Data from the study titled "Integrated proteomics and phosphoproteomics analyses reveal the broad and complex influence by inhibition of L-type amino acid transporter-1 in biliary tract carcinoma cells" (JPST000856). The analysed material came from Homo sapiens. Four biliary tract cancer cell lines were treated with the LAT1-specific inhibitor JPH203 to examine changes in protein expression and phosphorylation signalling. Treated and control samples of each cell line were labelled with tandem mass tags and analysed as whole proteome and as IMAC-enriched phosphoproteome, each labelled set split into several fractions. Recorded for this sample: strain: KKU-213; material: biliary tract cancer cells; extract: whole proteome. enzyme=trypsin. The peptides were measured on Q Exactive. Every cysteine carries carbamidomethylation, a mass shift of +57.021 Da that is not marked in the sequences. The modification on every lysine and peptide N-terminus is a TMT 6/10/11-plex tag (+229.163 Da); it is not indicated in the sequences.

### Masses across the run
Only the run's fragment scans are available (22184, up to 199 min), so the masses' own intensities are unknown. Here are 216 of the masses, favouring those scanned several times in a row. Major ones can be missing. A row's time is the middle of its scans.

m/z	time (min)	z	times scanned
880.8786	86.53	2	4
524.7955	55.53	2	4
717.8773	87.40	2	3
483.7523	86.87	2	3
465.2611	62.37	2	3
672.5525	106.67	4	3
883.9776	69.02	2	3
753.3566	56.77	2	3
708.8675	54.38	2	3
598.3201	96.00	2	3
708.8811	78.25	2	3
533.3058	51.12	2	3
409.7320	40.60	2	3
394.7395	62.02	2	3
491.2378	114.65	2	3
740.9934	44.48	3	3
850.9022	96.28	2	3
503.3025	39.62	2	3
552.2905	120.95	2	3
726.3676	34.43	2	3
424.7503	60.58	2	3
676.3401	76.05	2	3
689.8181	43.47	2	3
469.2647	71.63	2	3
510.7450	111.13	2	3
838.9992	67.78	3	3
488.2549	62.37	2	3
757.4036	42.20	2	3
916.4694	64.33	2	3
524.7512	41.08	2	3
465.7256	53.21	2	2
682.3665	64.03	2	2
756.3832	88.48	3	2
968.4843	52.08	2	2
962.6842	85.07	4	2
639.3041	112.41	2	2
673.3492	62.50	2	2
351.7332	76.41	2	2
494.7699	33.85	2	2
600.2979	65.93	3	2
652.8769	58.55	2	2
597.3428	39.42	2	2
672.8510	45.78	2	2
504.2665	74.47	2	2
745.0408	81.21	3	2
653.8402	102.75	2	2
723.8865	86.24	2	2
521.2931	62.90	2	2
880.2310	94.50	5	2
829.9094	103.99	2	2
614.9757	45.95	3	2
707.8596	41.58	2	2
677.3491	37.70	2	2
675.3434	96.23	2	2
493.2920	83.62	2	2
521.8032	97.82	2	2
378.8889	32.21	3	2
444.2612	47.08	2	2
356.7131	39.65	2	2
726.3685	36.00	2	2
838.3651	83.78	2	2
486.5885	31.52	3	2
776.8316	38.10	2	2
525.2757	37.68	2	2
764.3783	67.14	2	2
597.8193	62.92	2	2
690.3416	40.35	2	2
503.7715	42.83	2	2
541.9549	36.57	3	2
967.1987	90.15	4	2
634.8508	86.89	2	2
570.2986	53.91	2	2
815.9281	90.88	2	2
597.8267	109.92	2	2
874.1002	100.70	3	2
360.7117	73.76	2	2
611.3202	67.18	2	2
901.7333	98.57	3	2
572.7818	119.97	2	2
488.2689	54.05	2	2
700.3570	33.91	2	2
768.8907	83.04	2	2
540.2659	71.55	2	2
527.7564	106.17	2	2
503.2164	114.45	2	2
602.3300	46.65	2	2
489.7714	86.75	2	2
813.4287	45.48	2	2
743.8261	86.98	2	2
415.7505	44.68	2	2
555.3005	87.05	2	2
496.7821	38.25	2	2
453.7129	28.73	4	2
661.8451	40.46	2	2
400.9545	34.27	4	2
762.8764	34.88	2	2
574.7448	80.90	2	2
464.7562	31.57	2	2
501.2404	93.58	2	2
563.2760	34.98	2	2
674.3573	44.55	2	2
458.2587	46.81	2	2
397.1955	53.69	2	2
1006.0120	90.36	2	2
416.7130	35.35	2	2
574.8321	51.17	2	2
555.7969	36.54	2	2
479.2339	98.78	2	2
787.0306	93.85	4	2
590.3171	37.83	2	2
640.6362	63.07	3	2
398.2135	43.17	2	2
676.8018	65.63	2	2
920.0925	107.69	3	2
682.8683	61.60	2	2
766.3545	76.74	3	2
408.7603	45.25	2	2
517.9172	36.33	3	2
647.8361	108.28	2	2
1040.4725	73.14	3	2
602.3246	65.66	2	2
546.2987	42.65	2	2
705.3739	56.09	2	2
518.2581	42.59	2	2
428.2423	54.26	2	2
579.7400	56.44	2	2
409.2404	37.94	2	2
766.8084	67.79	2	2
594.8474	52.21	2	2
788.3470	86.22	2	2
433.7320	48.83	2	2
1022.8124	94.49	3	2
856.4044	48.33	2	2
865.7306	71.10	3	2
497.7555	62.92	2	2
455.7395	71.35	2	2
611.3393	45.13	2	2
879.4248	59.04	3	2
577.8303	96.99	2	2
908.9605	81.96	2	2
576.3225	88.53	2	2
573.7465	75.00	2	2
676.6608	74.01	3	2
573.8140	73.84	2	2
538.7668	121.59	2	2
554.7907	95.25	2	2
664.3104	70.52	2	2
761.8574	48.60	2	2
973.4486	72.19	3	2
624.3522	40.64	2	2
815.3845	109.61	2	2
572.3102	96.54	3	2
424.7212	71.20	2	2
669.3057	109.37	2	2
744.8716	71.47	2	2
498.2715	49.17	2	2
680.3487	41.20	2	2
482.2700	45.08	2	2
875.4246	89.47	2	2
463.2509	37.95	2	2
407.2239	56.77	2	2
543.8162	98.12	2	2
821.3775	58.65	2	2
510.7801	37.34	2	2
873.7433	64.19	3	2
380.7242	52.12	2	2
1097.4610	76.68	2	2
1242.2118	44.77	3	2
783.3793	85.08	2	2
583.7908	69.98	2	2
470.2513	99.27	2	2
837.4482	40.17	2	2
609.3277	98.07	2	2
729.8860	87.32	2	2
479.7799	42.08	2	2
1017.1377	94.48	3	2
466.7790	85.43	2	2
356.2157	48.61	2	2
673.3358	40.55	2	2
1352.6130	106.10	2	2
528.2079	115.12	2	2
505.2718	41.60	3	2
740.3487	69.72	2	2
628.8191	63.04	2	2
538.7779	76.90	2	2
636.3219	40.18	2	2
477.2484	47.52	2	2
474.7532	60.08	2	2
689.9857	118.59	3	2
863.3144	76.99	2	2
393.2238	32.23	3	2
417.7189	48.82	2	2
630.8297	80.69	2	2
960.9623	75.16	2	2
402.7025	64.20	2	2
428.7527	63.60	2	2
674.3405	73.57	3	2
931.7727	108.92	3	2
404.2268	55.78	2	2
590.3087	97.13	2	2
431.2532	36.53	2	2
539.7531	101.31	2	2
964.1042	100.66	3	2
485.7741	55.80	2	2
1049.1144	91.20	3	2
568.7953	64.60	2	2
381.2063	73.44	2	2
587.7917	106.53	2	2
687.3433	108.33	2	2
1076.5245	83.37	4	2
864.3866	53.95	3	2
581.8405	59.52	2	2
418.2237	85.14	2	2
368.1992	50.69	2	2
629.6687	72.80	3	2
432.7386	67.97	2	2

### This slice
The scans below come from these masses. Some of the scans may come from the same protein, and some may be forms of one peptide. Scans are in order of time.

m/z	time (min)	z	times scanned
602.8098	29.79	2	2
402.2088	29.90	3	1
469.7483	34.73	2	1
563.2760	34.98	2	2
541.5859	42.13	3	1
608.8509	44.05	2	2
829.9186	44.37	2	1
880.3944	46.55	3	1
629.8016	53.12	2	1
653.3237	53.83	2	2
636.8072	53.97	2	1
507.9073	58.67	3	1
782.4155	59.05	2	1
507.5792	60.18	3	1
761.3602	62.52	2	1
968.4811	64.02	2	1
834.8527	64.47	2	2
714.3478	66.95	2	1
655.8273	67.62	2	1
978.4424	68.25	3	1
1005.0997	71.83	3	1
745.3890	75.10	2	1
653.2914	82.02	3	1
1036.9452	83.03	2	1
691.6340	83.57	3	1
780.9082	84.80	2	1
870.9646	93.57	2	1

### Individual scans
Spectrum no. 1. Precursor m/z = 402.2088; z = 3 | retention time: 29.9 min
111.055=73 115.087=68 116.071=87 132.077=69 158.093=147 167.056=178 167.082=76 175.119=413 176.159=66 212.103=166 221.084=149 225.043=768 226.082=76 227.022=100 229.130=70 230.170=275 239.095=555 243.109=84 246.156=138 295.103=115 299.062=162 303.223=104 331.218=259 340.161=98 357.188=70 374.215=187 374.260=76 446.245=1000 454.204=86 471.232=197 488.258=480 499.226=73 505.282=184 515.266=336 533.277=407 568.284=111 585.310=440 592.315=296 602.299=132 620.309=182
Suggested sequence: TDSSPNQAR 99%
From: Polypyrimidine tract-binding protein 1 (PTBP1, P26599)
Fragment assignments: 158.093: y1-NH3, 175.119: y1, 212.103: internal PN, 229.130: y2-NH3, 230.170: whole tag, 243.109: internal NQ, 246.156: y2, 303.223: a1, 331.218: b1, 340.161: internal PNQ, 357.188: y3-NH3, 374.215: y3, 446.245: b2, 471.232: y4-NH3, 488.258: y4, 505.282: a3, 515.266: b3-H2O, 533.277: b3, 568.284: y5-NH3, 585.310: y5, 592.315: a4, 602.299: b4-H2O, 620.309: b4

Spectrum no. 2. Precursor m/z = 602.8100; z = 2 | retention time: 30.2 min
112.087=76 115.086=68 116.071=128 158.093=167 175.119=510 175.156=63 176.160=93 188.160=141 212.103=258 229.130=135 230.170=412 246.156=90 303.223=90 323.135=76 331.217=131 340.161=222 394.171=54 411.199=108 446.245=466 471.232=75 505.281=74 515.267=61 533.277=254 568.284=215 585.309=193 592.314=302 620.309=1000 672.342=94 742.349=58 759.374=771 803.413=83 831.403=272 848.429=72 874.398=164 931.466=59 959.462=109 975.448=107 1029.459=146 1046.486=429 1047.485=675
The same neutral mass as scan 1, in a different charge state and at about the same time. The peaks in common include scan 1's b1, b2, b3, b4, y1, y2 and y5.
Suggested sequence: TDSSPNQAR 99%
From: Polypyrimidine tract-binding protein 1 (PTBP1, P26599)
Fragment assignments: 112.087: Imm-R-NH3, 158.093: y1-NH3, 175.119: y1, 212.103: internal PN, 229.130: y2-NH3, 230.170: whole tag, 246.156: y2, 303.223: a1, 331.217: b1, 340.161: internal PNQ, 411.199: internal PNQA, 446.245: b2, 471.232: y4-NH3, 505.281: a3, 515.267: b3-H2O, 533.277: b3, 568.284: y5-NH3, 585.309: y5, 592.314: a4, 620.309: b4, 672.342: y6, 742.349: y7-NH3, 759.374: y7, 803.413: a6, 831.403: b6, 874.398: y8, 931.466: a7, 959.462: b7

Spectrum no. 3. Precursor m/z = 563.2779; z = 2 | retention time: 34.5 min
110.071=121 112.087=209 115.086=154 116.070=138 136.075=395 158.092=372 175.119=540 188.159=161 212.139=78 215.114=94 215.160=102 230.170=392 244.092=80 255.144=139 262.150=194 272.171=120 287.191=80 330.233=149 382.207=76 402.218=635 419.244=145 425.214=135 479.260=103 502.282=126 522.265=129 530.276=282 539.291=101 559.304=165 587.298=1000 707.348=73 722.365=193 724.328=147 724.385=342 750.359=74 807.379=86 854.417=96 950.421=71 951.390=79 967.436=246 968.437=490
Suggested sequence: GDQGYGSGR 99%
From: RNA-binding protein 3 (RBM3, P98179)
Fragment assignments: 112.087: Imm-R-NH3, 136.075: Imm-Y, 158.092: y1-NH3, 175.119: y1, 215.114: y2-NH3, 230.170: whole tag, 244.092: internal DQ, 287.191: b1, 402.218: b2, 502.282: a3, 530.276: b3, 559.304: a4, 587.298: b4, 722.365: a5, 724.328: y7, 750.359: b5, 807.379: b6

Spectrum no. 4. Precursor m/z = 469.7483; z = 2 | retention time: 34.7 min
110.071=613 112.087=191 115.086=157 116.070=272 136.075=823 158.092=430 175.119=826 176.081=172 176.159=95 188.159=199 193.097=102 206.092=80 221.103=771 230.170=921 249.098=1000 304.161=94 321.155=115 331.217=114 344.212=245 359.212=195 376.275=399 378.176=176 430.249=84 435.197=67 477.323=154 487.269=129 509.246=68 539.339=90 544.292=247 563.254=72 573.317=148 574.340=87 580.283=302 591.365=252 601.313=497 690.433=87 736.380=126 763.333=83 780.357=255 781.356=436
Suggested sequence: EAGGGYR 99%
From: Cell surface glycoprotein MUC18 (MCAM, P43121)
Fragment assignments: 112.087: Imm-R-NH3, 136.075: Imm-Y, 158.092: y1-NH3, 175.119: y1, 230.170: whole tag, 321.155: y2-NH3, 331.217: a1, 359.212: b1, 378.176: y3-NH3, 430.249: b2, 435.197: y4-NH3, 487.269: b3, 509.246: y5, 544.292: b4, 563.254: y6-NH3, 573.317: a5, 580.283: y6, 601.313: b5

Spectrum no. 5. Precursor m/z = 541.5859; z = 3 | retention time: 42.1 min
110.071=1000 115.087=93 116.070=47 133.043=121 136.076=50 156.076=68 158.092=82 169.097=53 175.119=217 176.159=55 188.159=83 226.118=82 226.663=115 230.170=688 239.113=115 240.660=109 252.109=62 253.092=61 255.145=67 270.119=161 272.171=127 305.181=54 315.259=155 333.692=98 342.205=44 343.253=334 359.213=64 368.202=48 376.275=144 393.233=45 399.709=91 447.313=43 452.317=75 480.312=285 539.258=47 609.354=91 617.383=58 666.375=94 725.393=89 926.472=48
Suggested sequence: IHEGCEEPATHN 99%
From: Clathrin heavy chain 1 (CLTC, Q00610)
Fragment assignments: 110.071: Imm-H, 133.043: Imm-C(cam), 169.097: internal PA, 230.170: whole tag, 239.113: internal TH, 240.660: b2^2, 252.109: y2-H2O, 253.092: y2-NH3, 270.119: y2, 305.181: b3^2, 315.259: a1, 333.692: b4^2, 343.253: b1, 452.317: a2, 480.312: b2, 539.258: y5, 609.354: b3, 666.375: b4

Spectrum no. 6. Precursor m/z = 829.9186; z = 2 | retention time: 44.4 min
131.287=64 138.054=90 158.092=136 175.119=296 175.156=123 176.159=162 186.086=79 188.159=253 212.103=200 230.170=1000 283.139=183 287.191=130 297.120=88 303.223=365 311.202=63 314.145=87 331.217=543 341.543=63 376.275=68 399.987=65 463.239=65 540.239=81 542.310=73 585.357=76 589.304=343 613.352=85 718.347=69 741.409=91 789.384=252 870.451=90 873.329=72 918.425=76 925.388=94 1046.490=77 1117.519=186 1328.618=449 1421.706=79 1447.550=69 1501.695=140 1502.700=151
Suggested sequence: TPNAQEAEGQQTR 99%
From: Spindlin-2A (SPIN2A, Q99865) (or a close relative)
Fragment assignments: 158.092: y1-NH3, 175.119: y1, 186.086: internal NA, 212.103: internal PN, 230.170: whole tag, 283.139: internal PNA, 303.223: a1, 314.145: internal NAQ, 331.217: b1, 540.239: internal PNAQE, 542.310: b3, 585.357: a4, 589.304: y5, 613.352: b4, 718.347: y6, 741.409: b5, 789.384: y7, 870.451: b6, 918.425: y8, 1046.490: y9, 1117.519: y10, 1328.618: y12

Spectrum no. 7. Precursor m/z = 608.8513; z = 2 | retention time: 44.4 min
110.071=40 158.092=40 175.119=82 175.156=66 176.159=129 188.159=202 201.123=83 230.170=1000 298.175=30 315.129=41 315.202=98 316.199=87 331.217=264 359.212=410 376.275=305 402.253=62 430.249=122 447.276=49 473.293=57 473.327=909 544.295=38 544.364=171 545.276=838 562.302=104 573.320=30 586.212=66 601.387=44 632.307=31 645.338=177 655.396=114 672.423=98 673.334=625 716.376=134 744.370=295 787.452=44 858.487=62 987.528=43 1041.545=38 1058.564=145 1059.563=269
Suggested sequence: EAN[Deamidated]QAPK 99%
From: Leucine-rich repeat-containing protein 59 (LRRC59, Q96AG4)
Fragment assignments: 230.170: whole tag, 315.129: internal AN[Deamidated]Q, 331.217: a1, 359.212: b1, 376.275: y1, 402.253: a2, 430.249: b2, 473.327: y2, 544.364: y3, 545.276: b3, 645.338: a4, 655.396: y4-NH3, 672.423: y4, 673.334: b4, 716.376: a5, 744.370: b5, 787.452: y5, 858.487: y6

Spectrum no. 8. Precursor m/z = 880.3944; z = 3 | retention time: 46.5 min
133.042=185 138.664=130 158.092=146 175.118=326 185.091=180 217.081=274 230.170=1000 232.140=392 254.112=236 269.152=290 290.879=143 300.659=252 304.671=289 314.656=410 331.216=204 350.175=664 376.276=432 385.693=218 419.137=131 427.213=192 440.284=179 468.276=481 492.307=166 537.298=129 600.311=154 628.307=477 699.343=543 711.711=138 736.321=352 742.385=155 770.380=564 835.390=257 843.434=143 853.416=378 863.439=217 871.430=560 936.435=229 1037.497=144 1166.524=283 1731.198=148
Suggested sequence: THCAATPSSSEDTETVSNSSEGR 99%
From: Autophagy-related protein 13 (ATG13, O75143)
Fragment assignments: 133.042: Imm-C(cam), 158.092: y1-NH3, 175.118: y1, 185.091: internal PS, 217.081: internal SE, 230.170: whole tag, 232.140: y2, 314.656: b3^2, 331.216: b1, 350.175: b4^2, 385.693: b5^2, 419.137: internal SSED, 427.213: b6-H2O^2, 440.284: a2, 468.276: b2, 600.311: a3, 628.307: b3, 699.343: b4, 736.321: y7, 742.385: a5, 770.380: b5, 835.390: y8, 843.434: a6, 853.416: b6-H2O, 871.430: b6, 936.435: y9, 1037.497: b8-H2O, 1166.524: y11

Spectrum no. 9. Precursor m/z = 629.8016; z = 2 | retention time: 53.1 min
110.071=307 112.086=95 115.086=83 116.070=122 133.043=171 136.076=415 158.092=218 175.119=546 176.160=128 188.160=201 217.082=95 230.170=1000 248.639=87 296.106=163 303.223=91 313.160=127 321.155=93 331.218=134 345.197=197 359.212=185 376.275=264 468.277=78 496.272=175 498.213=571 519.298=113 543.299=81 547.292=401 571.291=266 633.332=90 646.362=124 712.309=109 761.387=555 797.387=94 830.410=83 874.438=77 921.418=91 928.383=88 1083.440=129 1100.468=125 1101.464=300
Suggested sequence: TSEVN[Deamidated]CYR 99%
From: CCHC-type zinc finger nucleic acid binding protein (CNBP, P62633)
Fragment assignments: 112.086: Imm-R-NH3, 133.043: Imm-C(cam), 136.076: Imm-Y, 158.092: y1-NH3, 175.119: y1, 217.082: internal SE, 230.170: whole tag, 303.223: a1, 321.155: y2-NH3, 331.218: b1, 498.213: y3, 519.298: a3, 547.292: b3, 646.362: b4, 712.309: y5, 761.387: b5, 921.418: b6, 928.383: y7

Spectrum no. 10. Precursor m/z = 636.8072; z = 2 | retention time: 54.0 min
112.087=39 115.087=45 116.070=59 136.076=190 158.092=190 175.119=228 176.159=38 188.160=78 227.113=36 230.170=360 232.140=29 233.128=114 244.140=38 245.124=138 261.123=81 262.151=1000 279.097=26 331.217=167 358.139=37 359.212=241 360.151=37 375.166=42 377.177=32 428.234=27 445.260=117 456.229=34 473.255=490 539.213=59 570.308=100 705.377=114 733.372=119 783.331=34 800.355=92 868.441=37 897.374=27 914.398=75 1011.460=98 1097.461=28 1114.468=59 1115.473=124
Suggested sequence: ENPYYDSR 99%
From: Clathrin heavy chain 1 (CLTC, Q00610)
Fragment assignments: 112.087: Imm-R-NH3, 136.076: Imm-Y, 158.092: y1-NH3, 175.119: y1, 230.170: whole tag, 233.128: internal PY-CO, 244.140: y2-H2O, 245.124: y2-NH3, 261.123: internal PY, 262.151: y2, 279.097: internal YD, 331.217: a1, 359.212: b1, 360.151: y3-NH3, 375.166: internal NPY, 377.177: y3, 445.260: a2, 456.229: b2-NH3, 473.255: b2, 539.213: internal PYYD, 570.308: b3, 705.377: a4, 733.372: b4, 783.331: y6-NH3, 800.355: y6, 897.374: y7-NH3, 914.398: y7, 1011.460: b6

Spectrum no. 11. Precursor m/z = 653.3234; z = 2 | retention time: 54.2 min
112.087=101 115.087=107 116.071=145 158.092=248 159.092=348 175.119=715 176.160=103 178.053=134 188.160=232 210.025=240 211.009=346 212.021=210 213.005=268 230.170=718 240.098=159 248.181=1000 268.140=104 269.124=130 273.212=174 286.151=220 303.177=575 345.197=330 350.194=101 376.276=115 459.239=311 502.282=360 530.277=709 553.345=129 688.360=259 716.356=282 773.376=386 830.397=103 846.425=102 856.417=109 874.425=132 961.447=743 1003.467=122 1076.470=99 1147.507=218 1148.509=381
Suggested sequence: DGGAWGTEQR 99%
From: Galectin-1 (LGALS1, P09382)
Fragment assignments: 112.087: Imm-R-NH3, 158.092: y1-NH3, 159.092: Imm-W, 175.119: y1, 230.170: whole tag, 286.151: y2-NH3, 303.177: y2, 345.197: b1, 459.239: b3, 502.282: a4, 530.277: b4, 688.360: a5, 716.356: b5, 773.376: b6, 846.425: a7, 856.417: b7-H2O, 874.425: b7, 961.447: y9, 1003.467: b8

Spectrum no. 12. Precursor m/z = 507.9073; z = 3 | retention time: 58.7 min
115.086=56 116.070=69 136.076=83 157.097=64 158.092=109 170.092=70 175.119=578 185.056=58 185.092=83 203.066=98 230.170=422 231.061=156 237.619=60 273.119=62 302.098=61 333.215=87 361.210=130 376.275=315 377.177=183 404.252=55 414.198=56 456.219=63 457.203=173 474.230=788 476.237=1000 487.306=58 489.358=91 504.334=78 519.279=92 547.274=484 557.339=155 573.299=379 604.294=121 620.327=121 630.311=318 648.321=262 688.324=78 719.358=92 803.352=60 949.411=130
Suggested sequence: MDATAN[Deamidated]DVPSDR 99%
From: Protein disulfide-isomerase A4 (PDIA4, P13667)
Fragment assignments: 157.097: internal PS-CO, 158.092: y1-NH3, 175.119: y1, 185.056: internal SD-H2O, 185.092: internal PS, 203.066: internal SD, 230.170: whole tag, 231.061: internal N[Deamidated]D, 237.619: y4^2, 273.119: y2-NH3, 302.098: internal AN[Deamidated]D, 333.215: a1, 361.210: b1, 377.177: y3, 456.219: y4-H2O, 457.203: y4-NH3, 474.230: y4, 476.237: b2, 519.279: a3, 547.274: b3, 573.299: y5, 620.327: a4, 630.311: b4-H2O, 648.321: b4, 688.324: y6, 719.358: b5, 803.352: y7, 949.411: b7

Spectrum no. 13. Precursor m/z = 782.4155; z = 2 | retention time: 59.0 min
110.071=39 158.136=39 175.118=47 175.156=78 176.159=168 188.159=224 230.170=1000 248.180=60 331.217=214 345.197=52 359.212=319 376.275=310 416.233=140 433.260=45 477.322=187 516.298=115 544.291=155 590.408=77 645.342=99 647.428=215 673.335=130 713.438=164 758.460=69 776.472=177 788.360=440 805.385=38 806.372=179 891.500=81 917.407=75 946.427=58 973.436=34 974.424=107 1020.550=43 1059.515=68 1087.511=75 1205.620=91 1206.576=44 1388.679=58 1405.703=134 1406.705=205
Suggested sequence: EGQEDQ[Deamidated]GLTK 99%
From: Polypyrimidine tract-binding protein 1 (PTBP1, P26599) (or a close relative)
Fragment assignments: 230.170: whole tag, 331.217: a1, 359.212: b1, 376.275: y1, 416.233: b2, 477.322: y2, 516.298: a3, 544.291: b3, 590.408: y3, 645.342: a4, 647.428: y4, 673.335: b4, 758.460: y5-H2O, 776.472: y5, 788.360: b5, 891.500: y6, 917.407: b6, 946.427: a7, 974.424: b7, 1020.550: y7, 1059.515: a8, 1087.511: b8, 1205.620: y9

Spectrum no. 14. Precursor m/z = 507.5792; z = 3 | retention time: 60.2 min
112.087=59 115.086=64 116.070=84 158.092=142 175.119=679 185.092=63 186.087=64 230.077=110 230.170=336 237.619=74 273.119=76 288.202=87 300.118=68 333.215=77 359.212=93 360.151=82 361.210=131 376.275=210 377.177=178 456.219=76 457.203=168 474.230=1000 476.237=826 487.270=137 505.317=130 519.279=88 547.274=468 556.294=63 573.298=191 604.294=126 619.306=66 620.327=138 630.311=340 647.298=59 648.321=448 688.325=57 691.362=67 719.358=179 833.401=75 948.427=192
Relative to scan 12, this peptide measures about 0.98 Da lighter. Shared peaks include scan 12's b4, b5, y1, y3, y4, y4^2, y5 and y6. Shifted by that mass: that scan's b7 to 948.427.
Suggested sequence: MDATANDVPSDR 99%
From: Protein disulfide-isomerase A4 (PDIA4, P13667)
Fragment assignments: 112.087: Imm-R-NH3, 158.092: y1-NH3, 175.119: y1, 185.092: internal PS, 186.087: internal AN, 230.077: internal ND, 230.170: whole tag, 237.619: y4^2, 273.119: y2-NH3, 300.118: internal PSD, 333.215: a1, 360.151: y3-NH3, 361.210: b1, 377.177: y3, 456.219: y4-H2O, 457.203: y4-NH3, 474.230: y4, 476.237: b2, 519.279: a3, 547.274: b3, 573.298: y5, 620.327: a4, 630.311: b4-H2O, 648.321: b4, 688.325: y6, 691.362: a5, 719.358: b5, 833.401: b6, 948.427: b7

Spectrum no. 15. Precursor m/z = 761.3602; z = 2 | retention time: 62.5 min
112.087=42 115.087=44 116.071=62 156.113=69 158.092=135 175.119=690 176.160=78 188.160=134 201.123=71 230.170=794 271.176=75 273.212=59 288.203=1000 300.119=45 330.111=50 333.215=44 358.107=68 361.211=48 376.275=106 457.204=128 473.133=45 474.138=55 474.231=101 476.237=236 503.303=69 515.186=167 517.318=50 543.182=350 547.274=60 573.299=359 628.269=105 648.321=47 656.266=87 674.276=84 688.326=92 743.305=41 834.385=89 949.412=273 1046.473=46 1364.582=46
The same neutral mass as scan 12, at another charge, but 4 min later. The peaks in common include scan 12's b2, b3, b4, b7, y1, y4, y5 and y6.
Suggested sequence: MDATAN[Deamidated]DVPSDR 98%
From: Protein disulfide-isomerase A4 (PDIA4, P13667)
Fragment assignments: 112.087: Imm-R-NH3, 158.092: y1-NH3, 175.119: y1, 230.170: whole tag, 300.119: internal PSD, 333.215: a1, 361.211: b1, 457.204: y4-NH3, 474.231: y4, 476.237: b2, 547.274: b3, 573.299: y5, 648.321: b4, 688.326: y6, 834.385: b6, 949.412: b7, 1046.473: y10

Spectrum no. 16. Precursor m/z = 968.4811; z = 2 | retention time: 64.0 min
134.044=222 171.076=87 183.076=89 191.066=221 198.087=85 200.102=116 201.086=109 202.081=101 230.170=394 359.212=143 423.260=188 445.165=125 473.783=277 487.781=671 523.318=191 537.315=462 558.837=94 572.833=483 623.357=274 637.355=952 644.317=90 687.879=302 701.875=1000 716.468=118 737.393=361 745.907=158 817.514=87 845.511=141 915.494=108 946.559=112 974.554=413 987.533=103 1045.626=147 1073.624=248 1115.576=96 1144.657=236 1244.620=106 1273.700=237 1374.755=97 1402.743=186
Suggested sequence: EKEEVAEEAQSGGD 99%
From: Gamma-synuclein (SNCG, O76070)
Fragment assignments: 134.044: y1, 183.076: internal AE-H2O, 191.066: y2, 200.102: internal AQ, 201.086: internal AE, 202.081: internal SGG, 230.170: whole tag, 359.212: b1, 445.165: y5-H2O, 637.355: b7^2, 701.875: b8^2, 716.468: b2, 737.393: b9^2, 817.514: a3, 845.511: b3, 946.559: a4, 974.554: b4, 1045.626: a5, 1073.624: b5, 1144.657: b6, 1273.700: b7, 1374.755: a8, 1402.743: b8

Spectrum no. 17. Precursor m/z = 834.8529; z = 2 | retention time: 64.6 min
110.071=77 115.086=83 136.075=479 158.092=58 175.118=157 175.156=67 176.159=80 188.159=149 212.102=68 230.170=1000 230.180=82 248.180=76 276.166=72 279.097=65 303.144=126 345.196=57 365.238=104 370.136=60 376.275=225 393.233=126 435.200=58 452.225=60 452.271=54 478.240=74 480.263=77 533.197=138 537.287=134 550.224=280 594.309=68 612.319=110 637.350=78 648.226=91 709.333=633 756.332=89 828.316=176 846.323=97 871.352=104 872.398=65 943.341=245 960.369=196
Suggested sequence: YSGGN[Deamidated]YRDNYDN[Deamidated] 90%; alternatively YSGGN[Deamidated]YRDN[Deamidated]YDN 5%
From: RNA-binding protein 3 (RBM3, P98179)
Fragment assignments (top candidate): 136.075: Imm-Y, 230.170: whole tag, 365.238: a1, 393.233: b1, 435.200: internal N[Deamidated]YR, 452.271: a2, 480.263: b2, 537.287: b3, 550.224: internal N[Deamidated]YRD, 594.309: b4, 709.333: b5, 872.398: b6, 943.341: y7-NH3, 960.369: y7

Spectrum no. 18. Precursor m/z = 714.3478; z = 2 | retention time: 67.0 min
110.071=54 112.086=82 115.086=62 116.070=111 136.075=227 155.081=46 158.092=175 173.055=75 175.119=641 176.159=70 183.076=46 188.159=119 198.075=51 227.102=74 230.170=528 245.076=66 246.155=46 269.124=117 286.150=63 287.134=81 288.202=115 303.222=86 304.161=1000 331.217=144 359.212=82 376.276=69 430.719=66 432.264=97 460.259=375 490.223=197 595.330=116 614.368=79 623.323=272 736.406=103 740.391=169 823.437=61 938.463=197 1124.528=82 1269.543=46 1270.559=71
Suggested sequence: TEYLSN[Deamidated]ADER 99%
From: Cytoplasmic dynein 1 heavy chain 1 (DYNC1H1, Q14204)
Fragment assignments: 112.086: Imm-R-NH3, 136.075: Imm-Y, 158.092: y1-NH3, 175.119: y1, 230.170: whole tag, 245.076: internal DE, 286.150: y2-H2O, 287.134: y2-NH3, 303.222: a1, 304.161: y2, 331.217: b1, 432.264: a2, 460.259: b2, 490.223: y4, 595.330: a3, 623.323: b3, 736.406: b4, 823.437: b5, 938.463: b6, 1124.528: b8

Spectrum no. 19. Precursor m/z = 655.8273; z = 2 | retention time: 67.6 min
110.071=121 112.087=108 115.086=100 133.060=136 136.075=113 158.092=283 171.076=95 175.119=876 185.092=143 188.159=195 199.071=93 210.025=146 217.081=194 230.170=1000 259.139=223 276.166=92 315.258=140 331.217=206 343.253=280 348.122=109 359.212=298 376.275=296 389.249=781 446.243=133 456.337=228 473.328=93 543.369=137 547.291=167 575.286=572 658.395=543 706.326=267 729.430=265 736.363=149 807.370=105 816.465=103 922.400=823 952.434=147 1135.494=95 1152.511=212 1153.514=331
Suggested sequence: ESEMTDLTR 99%
From: Cell division cycle-associated protein 2 (CDCA2, Q69YH5)
Fragment assignments: 112.087: Imm-R-NH3, 158.092: y1-NH3, 175.119: y1, 199.071: internal SE-H2O, 217.081: internal SE, 230.170: whole tag, 259.139: y2-NH3, 276.166: y2, 331.217: a1, 348.122: internal SEM, 359.212: b1, 389.249: y3, 446.243: b2, 547.291: a3, 575.286: b3, 706.326: b4, 736.363: y6, 807.370: b5, 922.400: b6, 952.434: y8

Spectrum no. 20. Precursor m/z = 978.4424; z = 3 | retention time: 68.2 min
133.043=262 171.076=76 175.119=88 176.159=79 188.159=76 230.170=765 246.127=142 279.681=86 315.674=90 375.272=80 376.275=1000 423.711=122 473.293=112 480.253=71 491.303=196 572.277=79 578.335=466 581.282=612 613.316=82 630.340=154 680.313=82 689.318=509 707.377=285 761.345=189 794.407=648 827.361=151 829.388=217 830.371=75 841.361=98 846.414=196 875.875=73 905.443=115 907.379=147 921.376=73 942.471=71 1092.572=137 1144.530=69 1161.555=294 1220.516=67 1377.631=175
Suggested sequence: ERDSELSDTDSGCCLGQSESDK 99%
From: E3 ubiquitin-protein ligase UHRF1 (UHRF1, Q96T88)
Fragment assignments: 133.043: Imm-C(cam), 230.170: whole tag, 315.674: b3^2, 376.275: y1, 423.711: b5^2, 473.293: y2-H2O, 480.253: b6^2, 491.303: y2, 572.277: b8-H2O^2, 578.335: y3, 581.282: b8^2, 613.316: b3-NH3, 630.340: b3, 680.313: b10-H2O^2, 689.318: b10^2, 707.377: y4, 761.345: b12^2, 794.407: y5, 827.361: y13-H2O^2, 829.388: b5-NH3, 841.361: b13^2, 846.414: b5, 905.443: y6-NH3, 921.376: b14^2, 942.471: b6-NH3, 1092.572: y8, 1144.530: b8-NH3, 1161.555: b8, 1377.631: b10

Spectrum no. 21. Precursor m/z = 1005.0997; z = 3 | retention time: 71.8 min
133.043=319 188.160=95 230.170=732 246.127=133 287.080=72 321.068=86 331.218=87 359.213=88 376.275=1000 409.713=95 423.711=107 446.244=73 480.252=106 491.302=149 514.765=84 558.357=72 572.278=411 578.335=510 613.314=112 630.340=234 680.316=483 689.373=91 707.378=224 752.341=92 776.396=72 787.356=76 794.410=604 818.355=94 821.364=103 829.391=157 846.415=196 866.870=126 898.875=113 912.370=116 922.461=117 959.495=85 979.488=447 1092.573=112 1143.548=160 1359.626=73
Against scan 20, the neutral mass is about 79.97 Da heavier. Shared peaks include scan 20's b5^2, b6^2, y1, y2, y3, y4, y5 and y8.
Suggested sequence: ERDSELS[Phospho]DTDSGCCLGQSESDK 99%
From: E3 ubiquitin-protein ligase UHRF1 (UHRF1, Q96T88)
Fragment assignments: 133.043: Imm-C(cam), 230.170: whole tag, 321.068: internal CC, 331.218: a1, 359.213: b1, 376.275: y1, 423.711: b5^2, 480.252: b6^2, 491.302: y2, 514.765: b7-H3PO4^2, 572.278: b8-H3PO4^2, 578.335: y3, 613.314: b3-NH3, 630.340: b3, 680.316: b10-H3PO4^2, 707.378: y4, 752.341: b12-H3PO4^2, 776.396: y5-H2O, 794.410: y5, 829.391: b5-NH3, 846.415: b5, 912.370: b14-H3PO4^2, 922.461: y6, 959.495: b6, 979.488: y7, 1092.573: y8, 1143.548: b8-H3PO4, 1359.626: b10-H3PO4

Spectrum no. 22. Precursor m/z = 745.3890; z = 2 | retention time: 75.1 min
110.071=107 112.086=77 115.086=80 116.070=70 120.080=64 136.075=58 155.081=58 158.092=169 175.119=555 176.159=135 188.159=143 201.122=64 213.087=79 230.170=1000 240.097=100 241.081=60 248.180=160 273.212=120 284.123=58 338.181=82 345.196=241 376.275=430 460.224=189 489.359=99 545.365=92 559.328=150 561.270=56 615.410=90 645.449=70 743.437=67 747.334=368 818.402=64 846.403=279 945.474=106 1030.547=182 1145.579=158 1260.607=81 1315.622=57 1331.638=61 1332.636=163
Suggested sequence: N[Deamidated]DASEVVLAGER 99%
From: E3 ubiquitin-protein ligase UHRF1 (UHRF1, Q96T88)
Fragment assignments: 112.086: Imm-R-NH3, 158.092: y1-NH3, 175.119: y1, 230.170: whole tag, 345.196: b1, 460.224: b2, 743.437: y7, 747.334: b5, 818.402: a6, 846.403: b6, 945.474: b7, 1030.547: y10, 1145.579: y11

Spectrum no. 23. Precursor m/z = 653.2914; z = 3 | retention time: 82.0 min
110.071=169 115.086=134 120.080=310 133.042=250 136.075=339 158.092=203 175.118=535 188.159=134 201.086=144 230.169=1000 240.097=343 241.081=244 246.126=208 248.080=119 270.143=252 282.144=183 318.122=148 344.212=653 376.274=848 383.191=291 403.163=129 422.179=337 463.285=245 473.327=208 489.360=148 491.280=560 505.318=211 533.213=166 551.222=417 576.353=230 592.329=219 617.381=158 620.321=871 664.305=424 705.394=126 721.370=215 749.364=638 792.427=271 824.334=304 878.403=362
Suggested sequence: NFEEEQQCLESCR 99%
From: Kunitz-type protease inhibitor 1 (SPINT1, O43278)
Fragment assignments: 120.080: Imm-F, 133.042: Imm-C(cam), 158.092: y1-NH3, 175.118: y1, 230.169: whole tag, 318.122: y2-NH3, 344.212: b1, 403.163: internal CLE, 422.179: y3, 463.285: a2, 491.280: b2, 533.213: y4-H2O, 551.222: y4, 592.329: a3, 620.321: b3, 664.305: y5, 721.370: a4, 749.364: b4, 824.334: y6, 878.403: b5

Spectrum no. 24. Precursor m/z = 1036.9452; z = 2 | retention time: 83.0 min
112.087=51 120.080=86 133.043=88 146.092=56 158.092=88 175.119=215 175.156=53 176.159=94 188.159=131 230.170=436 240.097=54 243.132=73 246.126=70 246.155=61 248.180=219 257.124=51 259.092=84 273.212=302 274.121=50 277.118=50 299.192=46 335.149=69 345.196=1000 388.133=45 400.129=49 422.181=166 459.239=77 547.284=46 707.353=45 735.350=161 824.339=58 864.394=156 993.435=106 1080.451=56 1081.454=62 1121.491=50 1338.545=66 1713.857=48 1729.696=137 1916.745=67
Relative to scan 23, the neutral mass is about 115.02 Da heavier. The peaks in common include scan 23's y1, y3 and y6. Shifted by that mass: scan 23's b1 to 459.239 (b2 here), b3 to 735.350 (b4 here), b4 to 864.394 (b5 here), b5 to 993.435 (b6 here).
Suggested sequence: N[Deamidated]NFEEEQQCLESCR 95%
From: Kunitz-type protease inhibitor 1 (SPINT1, O43278)
Fragment assignments: 112.087: Imm-R-NH3, 120.080: Imm-F, 133.043: Imm-C(cam), 158.092: y1-NH3, 175.119: y1, 230.170: whole tag, 243.132: internal LE, 246.126: internal CL-CO, 257.124: internal QQ, 259.092: internal EE, 274.121: internal CL, 277.118: internal FE, 335.149: y2, 345.196: b1, 388.133: internal EEE, 422.181: y3, 459.239: b2, 707.353: a4, 735.350: b4, 824.339: y6, 864.394: b5, 993.435: b6, 1080.451: y8, 1081.454: y8+i, 1121.491: b7, 1338.545: y10

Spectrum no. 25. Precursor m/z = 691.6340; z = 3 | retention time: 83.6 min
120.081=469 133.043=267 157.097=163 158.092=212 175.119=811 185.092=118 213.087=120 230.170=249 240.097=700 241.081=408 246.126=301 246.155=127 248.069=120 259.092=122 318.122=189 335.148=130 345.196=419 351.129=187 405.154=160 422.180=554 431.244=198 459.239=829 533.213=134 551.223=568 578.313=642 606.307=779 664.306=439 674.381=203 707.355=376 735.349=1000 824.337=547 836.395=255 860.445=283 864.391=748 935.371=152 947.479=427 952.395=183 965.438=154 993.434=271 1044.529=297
The same neutral mass as scan 24, at another charge. Shared peaks include that scan's b2, b4, b5, b6, y1, y2, y3 and y6.
Suggested sequence: N[Deamidated]NFEEEQQCLESCR 95%
From: Kunitz-type protease inhibitor 1 (SPINT1, O43278)
Fragment assignments: 120.081: Imm-F, 133.043: Imm-C(cam), 158.092: y1-NH3, 175.119: y1, 230.170: whole tag, 241.081: internal EE-H2O, 248.069: internal SC, 259.092: internal EE, 318.122: y2-NH3, 335.148: y2, 345.196: b1, 405.154: y3-NH3, 422.180: y3, 431.244: a2, 459.239: b2, 533.213: y4-H2O, 551.223: y4, 578.313: a3, 606.307: b3, 664.306: y5, 707.355: a4, 735.349: b4, 824.337: y6, 836.395: a5, 864.391: b5, 935.371: y7-NH3, 952.395: y7, 965.438: a6, 993.434: b6

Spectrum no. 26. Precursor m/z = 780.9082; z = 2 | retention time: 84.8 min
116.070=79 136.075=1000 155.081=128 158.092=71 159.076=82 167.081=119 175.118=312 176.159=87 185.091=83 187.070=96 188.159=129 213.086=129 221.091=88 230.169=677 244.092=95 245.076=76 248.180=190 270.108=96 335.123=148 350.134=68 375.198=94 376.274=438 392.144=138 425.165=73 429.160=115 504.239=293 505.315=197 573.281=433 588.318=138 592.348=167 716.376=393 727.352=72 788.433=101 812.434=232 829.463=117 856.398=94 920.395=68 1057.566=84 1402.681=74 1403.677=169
Suggested sequence: GATQ[Deamidated]QILDEAER 95%
From: T-complex protein 1 subunit beta (CCT2, P78371)
Fragment assignments: 158.092: y1-NH3, 175.118: y1, 230.169: whole tag, 375.198: y3, 504.239: y4, 588.318: b4, 716.376: b5, 812.434: b6-NH3, 829.463: b6, 1057.566: b8

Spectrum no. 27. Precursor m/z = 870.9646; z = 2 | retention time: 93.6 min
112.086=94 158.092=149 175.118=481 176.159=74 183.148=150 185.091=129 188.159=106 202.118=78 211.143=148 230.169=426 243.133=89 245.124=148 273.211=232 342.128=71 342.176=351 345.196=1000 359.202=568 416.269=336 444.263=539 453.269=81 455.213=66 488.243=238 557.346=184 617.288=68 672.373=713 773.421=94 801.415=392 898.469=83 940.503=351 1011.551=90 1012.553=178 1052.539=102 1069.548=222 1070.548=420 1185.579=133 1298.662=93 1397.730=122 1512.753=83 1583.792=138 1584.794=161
Suggested sequence: DVIDEPIIEEPSR 99%
From: Double-strand-break repair protein rad21 homolog (RAD21, O60216)
Fragment assignments: 112.086: Imm-R-NH3, 158.092: y1-NH3, 175.118: y1, 183.148: internal PI-CO, 185.091: internal PS, 211.143: internal PI, 230.169: whole tag, 243.133: internal IE, 245.124: y2-NH3, 342.128: internal DEP, 342.176: y3-NH3, 345.196: b1, 359.202: y3, 416.269: a2, 444.263: b2, 453.269: internal EPII, 455.213: internal IDEP, 488.243: y4, 557.346: b3, 617.288: y5, 672.373: b4, 773.421: a5, 801.415: b5, 898.469: b6, 940.503: y8, 1011.551: b7, 1069.548: y9

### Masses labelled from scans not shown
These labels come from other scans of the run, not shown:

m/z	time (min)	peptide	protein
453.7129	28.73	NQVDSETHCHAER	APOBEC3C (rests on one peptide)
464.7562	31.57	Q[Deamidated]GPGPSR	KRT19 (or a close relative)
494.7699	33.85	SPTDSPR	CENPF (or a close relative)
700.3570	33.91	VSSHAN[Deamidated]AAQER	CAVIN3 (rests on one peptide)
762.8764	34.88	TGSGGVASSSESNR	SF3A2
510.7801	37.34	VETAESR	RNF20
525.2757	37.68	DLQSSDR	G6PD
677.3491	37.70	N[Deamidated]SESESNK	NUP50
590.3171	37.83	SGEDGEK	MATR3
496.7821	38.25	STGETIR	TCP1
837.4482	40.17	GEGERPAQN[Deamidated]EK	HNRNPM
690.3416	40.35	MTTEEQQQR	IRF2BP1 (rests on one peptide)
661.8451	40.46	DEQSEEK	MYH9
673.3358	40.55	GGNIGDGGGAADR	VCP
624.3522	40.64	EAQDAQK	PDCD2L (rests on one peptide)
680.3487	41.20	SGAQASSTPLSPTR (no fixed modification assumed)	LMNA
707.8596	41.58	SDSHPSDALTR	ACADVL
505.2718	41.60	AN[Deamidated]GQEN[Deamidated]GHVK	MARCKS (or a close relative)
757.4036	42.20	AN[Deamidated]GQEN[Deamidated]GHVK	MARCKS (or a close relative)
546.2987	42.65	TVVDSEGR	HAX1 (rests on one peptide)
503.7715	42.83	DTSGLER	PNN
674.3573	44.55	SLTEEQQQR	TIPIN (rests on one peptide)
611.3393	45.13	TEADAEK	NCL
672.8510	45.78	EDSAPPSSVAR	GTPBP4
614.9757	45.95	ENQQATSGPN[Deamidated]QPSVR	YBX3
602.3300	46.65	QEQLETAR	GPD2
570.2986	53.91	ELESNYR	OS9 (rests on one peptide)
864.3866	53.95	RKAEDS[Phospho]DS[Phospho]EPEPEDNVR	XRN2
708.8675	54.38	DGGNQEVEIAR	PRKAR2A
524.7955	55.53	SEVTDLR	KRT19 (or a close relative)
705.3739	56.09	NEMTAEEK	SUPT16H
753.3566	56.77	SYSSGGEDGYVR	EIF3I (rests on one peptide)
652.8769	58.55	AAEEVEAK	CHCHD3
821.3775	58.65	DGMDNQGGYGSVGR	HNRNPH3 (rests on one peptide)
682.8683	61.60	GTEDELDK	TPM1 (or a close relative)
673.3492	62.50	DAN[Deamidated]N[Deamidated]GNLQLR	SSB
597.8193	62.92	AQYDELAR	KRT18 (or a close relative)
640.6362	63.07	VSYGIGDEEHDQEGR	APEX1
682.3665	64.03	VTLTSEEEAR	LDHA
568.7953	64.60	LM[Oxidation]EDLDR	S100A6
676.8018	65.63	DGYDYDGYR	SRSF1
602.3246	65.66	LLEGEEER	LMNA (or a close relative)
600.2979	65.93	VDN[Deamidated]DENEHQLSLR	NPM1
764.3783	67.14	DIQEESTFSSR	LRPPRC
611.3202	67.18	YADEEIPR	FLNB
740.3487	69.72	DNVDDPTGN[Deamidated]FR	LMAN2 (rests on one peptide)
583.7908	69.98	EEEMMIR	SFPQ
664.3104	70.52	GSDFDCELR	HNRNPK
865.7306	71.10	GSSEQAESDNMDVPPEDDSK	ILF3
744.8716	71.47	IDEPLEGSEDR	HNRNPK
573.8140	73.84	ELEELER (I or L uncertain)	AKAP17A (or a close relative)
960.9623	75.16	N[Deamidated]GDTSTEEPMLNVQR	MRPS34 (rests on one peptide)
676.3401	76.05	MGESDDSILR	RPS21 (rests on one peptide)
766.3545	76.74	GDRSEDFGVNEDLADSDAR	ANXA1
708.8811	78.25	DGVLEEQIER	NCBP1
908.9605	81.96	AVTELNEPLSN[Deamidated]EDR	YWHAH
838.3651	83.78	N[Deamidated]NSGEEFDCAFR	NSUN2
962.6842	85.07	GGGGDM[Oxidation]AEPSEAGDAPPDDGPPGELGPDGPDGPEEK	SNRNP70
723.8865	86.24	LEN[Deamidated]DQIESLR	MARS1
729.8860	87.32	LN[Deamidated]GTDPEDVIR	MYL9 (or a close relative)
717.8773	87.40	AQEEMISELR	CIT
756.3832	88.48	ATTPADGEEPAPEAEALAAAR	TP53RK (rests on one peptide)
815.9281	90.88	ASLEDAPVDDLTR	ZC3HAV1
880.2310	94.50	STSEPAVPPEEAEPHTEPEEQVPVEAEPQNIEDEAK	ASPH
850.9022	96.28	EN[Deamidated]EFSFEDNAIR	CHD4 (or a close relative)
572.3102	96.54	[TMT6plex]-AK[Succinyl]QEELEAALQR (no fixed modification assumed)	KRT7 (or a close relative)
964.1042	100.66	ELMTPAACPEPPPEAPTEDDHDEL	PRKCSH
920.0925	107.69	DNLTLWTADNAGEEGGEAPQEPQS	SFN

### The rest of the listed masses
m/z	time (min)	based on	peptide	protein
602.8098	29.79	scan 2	TDSSPNQAR	PTBP1
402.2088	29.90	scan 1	TDSSPNQAR	PTBP1
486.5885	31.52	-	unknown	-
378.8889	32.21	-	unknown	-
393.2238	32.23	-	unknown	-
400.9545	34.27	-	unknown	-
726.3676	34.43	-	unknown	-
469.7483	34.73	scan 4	EAGGGYR	MCAM
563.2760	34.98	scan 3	GDQGYGSGR	RBM3
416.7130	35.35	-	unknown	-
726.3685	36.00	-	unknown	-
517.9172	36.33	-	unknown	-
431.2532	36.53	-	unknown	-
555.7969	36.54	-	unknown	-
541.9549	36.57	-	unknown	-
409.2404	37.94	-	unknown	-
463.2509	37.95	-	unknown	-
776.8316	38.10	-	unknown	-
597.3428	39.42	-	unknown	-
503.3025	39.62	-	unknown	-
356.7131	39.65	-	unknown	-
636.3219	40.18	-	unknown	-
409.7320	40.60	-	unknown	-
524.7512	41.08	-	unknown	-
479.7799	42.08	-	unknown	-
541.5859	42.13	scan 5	IHEGCEEPATHN	CLTC
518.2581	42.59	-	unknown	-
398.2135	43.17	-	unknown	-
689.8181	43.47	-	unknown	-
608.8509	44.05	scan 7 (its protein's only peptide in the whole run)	EAN[Deamidated]QAPK	LRRC59 (rests on one peptide)
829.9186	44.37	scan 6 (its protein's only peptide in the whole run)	TPNAQEAEGQQTR	SPIN2A (or a close relative) (rests on one peptide)
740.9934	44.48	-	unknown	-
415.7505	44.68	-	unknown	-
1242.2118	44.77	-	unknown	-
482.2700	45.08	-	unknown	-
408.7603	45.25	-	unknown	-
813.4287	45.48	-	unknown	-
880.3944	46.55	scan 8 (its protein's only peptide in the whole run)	THCAATPSSSEDTETVSNSSEGR	ATG13 (rests on one peptide)
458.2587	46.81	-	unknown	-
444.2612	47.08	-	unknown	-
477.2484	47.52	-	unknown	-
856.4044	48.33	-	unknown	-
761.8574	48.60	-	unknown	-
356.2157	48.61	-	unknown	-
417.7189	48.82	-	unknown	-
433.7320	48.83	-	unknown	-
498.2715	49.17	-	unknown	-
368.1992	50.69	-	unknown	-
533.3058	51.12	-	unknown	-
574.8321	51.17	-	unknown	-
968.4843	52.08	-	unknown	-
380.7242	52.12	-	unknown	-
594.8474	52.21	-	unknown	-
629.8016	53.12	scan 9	TSEVN[Deamidated]CYR	CNBP
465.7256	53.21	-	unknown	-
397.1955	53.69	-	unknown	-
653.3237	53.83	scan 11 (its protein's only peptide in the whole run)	DGGAWGTEQR	LGALS1 (rests on one peptide)
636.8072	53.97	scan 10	ENPYYDSR	CLTC
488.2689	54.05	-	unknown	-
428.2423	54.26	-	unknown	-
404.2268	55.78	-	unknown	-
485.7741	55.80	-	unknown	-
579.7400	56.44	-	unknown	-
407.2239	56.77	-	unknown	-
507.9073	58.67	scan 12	MDATAN[Deamidated]DVPSDR	PDIA4
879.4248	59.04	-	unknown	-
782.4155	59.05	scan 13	EGQEDQ[Deamidated]GLTK	PTBP1 (or a close relative)
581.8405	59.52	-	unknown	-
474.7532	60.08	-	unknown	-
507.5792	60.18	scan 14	MDATANDVPSDR	PDIA4
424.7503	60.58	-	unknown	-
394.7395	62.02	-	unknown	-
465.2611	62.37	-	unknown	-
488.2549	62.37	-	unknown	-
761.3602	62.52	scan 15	MDATAN[Deamidated]DVPSDR	PDIA4
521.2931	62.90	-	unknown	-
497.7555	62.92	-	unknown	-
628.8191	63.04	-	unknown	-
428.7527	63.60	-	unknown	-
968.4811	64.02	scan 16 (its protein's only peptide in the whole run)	EKEEVAEEAQSGGD	SNCG (rests on one peptide)
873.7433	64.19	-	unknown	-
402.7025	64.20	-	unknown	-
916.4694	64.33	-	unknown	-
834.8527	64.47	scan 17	YSGGN[Deamidated]YRDNYDN[Deamidated] (site uncertain)	RBM3
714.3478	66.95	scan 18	TEYLSN[Deamidated]ADER	DYNC1H1
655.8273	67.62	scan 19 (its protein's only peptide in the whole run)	ESEMTDLTR	CDCA2 (rests on one peptide)
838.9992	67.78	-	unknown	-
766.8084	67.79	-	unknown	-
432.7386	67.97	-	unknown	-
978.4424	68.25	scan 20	ERDSELSDTDSGCCLGQSESDK	UHRF1
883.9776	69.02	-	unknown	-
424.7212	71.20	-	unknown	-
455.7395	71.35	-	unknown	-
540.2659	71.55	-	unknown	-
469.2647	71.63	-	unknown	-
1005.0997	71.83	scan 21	ERDSELS[Phospho]DTDSGCCLGQSESDK	UHRF1
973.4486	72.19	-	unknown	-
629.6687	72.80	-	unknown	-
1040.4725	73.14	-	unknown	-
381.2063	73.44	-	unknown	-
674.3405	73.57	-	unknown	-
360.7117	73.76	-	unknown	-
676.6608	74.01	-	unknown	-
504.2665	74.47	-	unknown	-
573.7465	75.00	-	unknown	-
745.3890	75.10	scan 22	N[Deamidated]DASEVVLAGER	UHRF1
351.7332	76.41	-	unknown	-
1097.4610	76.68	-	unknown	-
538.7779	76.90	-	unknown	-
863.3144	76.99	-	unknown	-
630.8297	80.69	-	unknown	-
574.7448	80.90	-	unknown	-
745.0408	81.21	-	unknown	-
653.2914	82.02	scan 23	NFEEEQQCLESCR	SPINT1
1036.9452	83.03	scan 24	N[Deamidated]NFEEEQQCLESCR	SPINT1
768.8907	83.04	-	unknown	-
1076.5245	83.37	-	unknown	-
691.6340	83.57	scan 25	N[Deamidated]NFEEEQQCLESCR	SPINT1
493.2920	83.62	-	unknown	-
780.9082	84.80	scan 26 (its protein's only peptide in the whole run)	GATQ[Deamidated]QILDEAER	CCT2 (rests on one peptide)
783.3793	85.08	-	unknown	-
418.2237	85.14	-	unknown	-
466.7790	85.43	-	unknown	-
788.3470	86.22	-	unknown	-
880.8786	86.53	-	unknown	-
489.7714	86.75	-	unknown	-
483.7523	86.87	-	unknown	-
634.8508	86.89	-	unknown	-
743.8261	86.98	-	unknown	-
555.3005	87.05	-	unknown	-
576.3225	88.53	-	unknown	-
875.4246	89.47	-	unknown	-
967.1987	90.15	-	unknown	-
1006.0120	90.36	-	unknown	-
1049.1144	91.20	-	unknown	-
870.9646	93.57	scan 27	DVIDEPIIEEPSR	RAD21
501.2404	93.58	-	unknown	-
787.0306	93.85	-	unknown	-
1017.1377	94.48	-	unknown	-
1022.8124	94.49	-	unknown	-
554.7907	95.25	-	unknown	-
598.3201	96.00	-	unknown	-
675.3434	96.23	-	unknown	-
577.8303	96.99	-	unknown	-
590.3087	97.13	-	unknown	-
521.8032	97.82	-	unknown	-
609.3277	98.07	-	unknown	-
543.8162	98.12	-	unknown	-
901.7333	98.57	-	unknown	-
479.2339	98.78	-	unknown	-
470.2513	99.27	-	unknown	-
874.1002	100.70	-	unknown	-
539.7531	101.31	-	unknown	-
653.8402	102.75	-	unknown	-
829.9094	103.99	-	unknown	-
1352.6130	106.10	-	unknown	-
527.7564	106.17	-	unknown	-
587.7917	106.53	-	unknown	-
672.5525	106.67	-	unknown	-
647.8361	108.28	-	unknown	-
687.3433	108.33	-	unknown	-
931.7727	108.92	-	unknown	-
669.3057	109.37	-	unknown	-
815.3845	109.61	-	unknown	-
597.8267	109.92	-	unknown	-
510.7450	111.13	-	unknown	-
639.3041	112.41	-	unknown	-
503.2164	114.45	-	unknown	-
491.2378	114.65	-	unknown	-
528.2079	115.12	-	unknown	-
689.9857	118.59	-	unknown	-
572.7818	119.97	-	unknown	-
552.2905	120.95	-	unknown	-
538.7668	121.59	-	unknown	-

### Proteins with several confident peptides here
- Scans 1, 2 and 13: 2 peptides of Polypyrimidine tract-binding protein 1 (PTBP1, P26599). These scans cover residues 138-146 and 445-454 of its 557 residues. 1 of the peptides could also come from a close relative.
- Scans 3 and 17: 2 peptides of RNA-binding protein 3 (RBM3, P98179). These scans cover residues 108-116 and 146-157 of its 157 residues.
- Scans 5 and 10: 2 peptides of Clathrin heavy chain 1 (CLTC, Q00610). These scans cover residues 866-877 and 896-903 of its 1675 residues.
- Scans 20, 21 and 22: 2 peptides of E3 ubiquitin-protein ligase UHRF1 (UHRF1, Q96T88). These scans cover residues 85-106 and 365-376 of its 793 residues.
- Scans 23, 24 and 25: 2 peptides of Kunitz-type protease inhibitor 1 (SPINT1, O43278). These scans cover residues 429-442 of its 529 residues.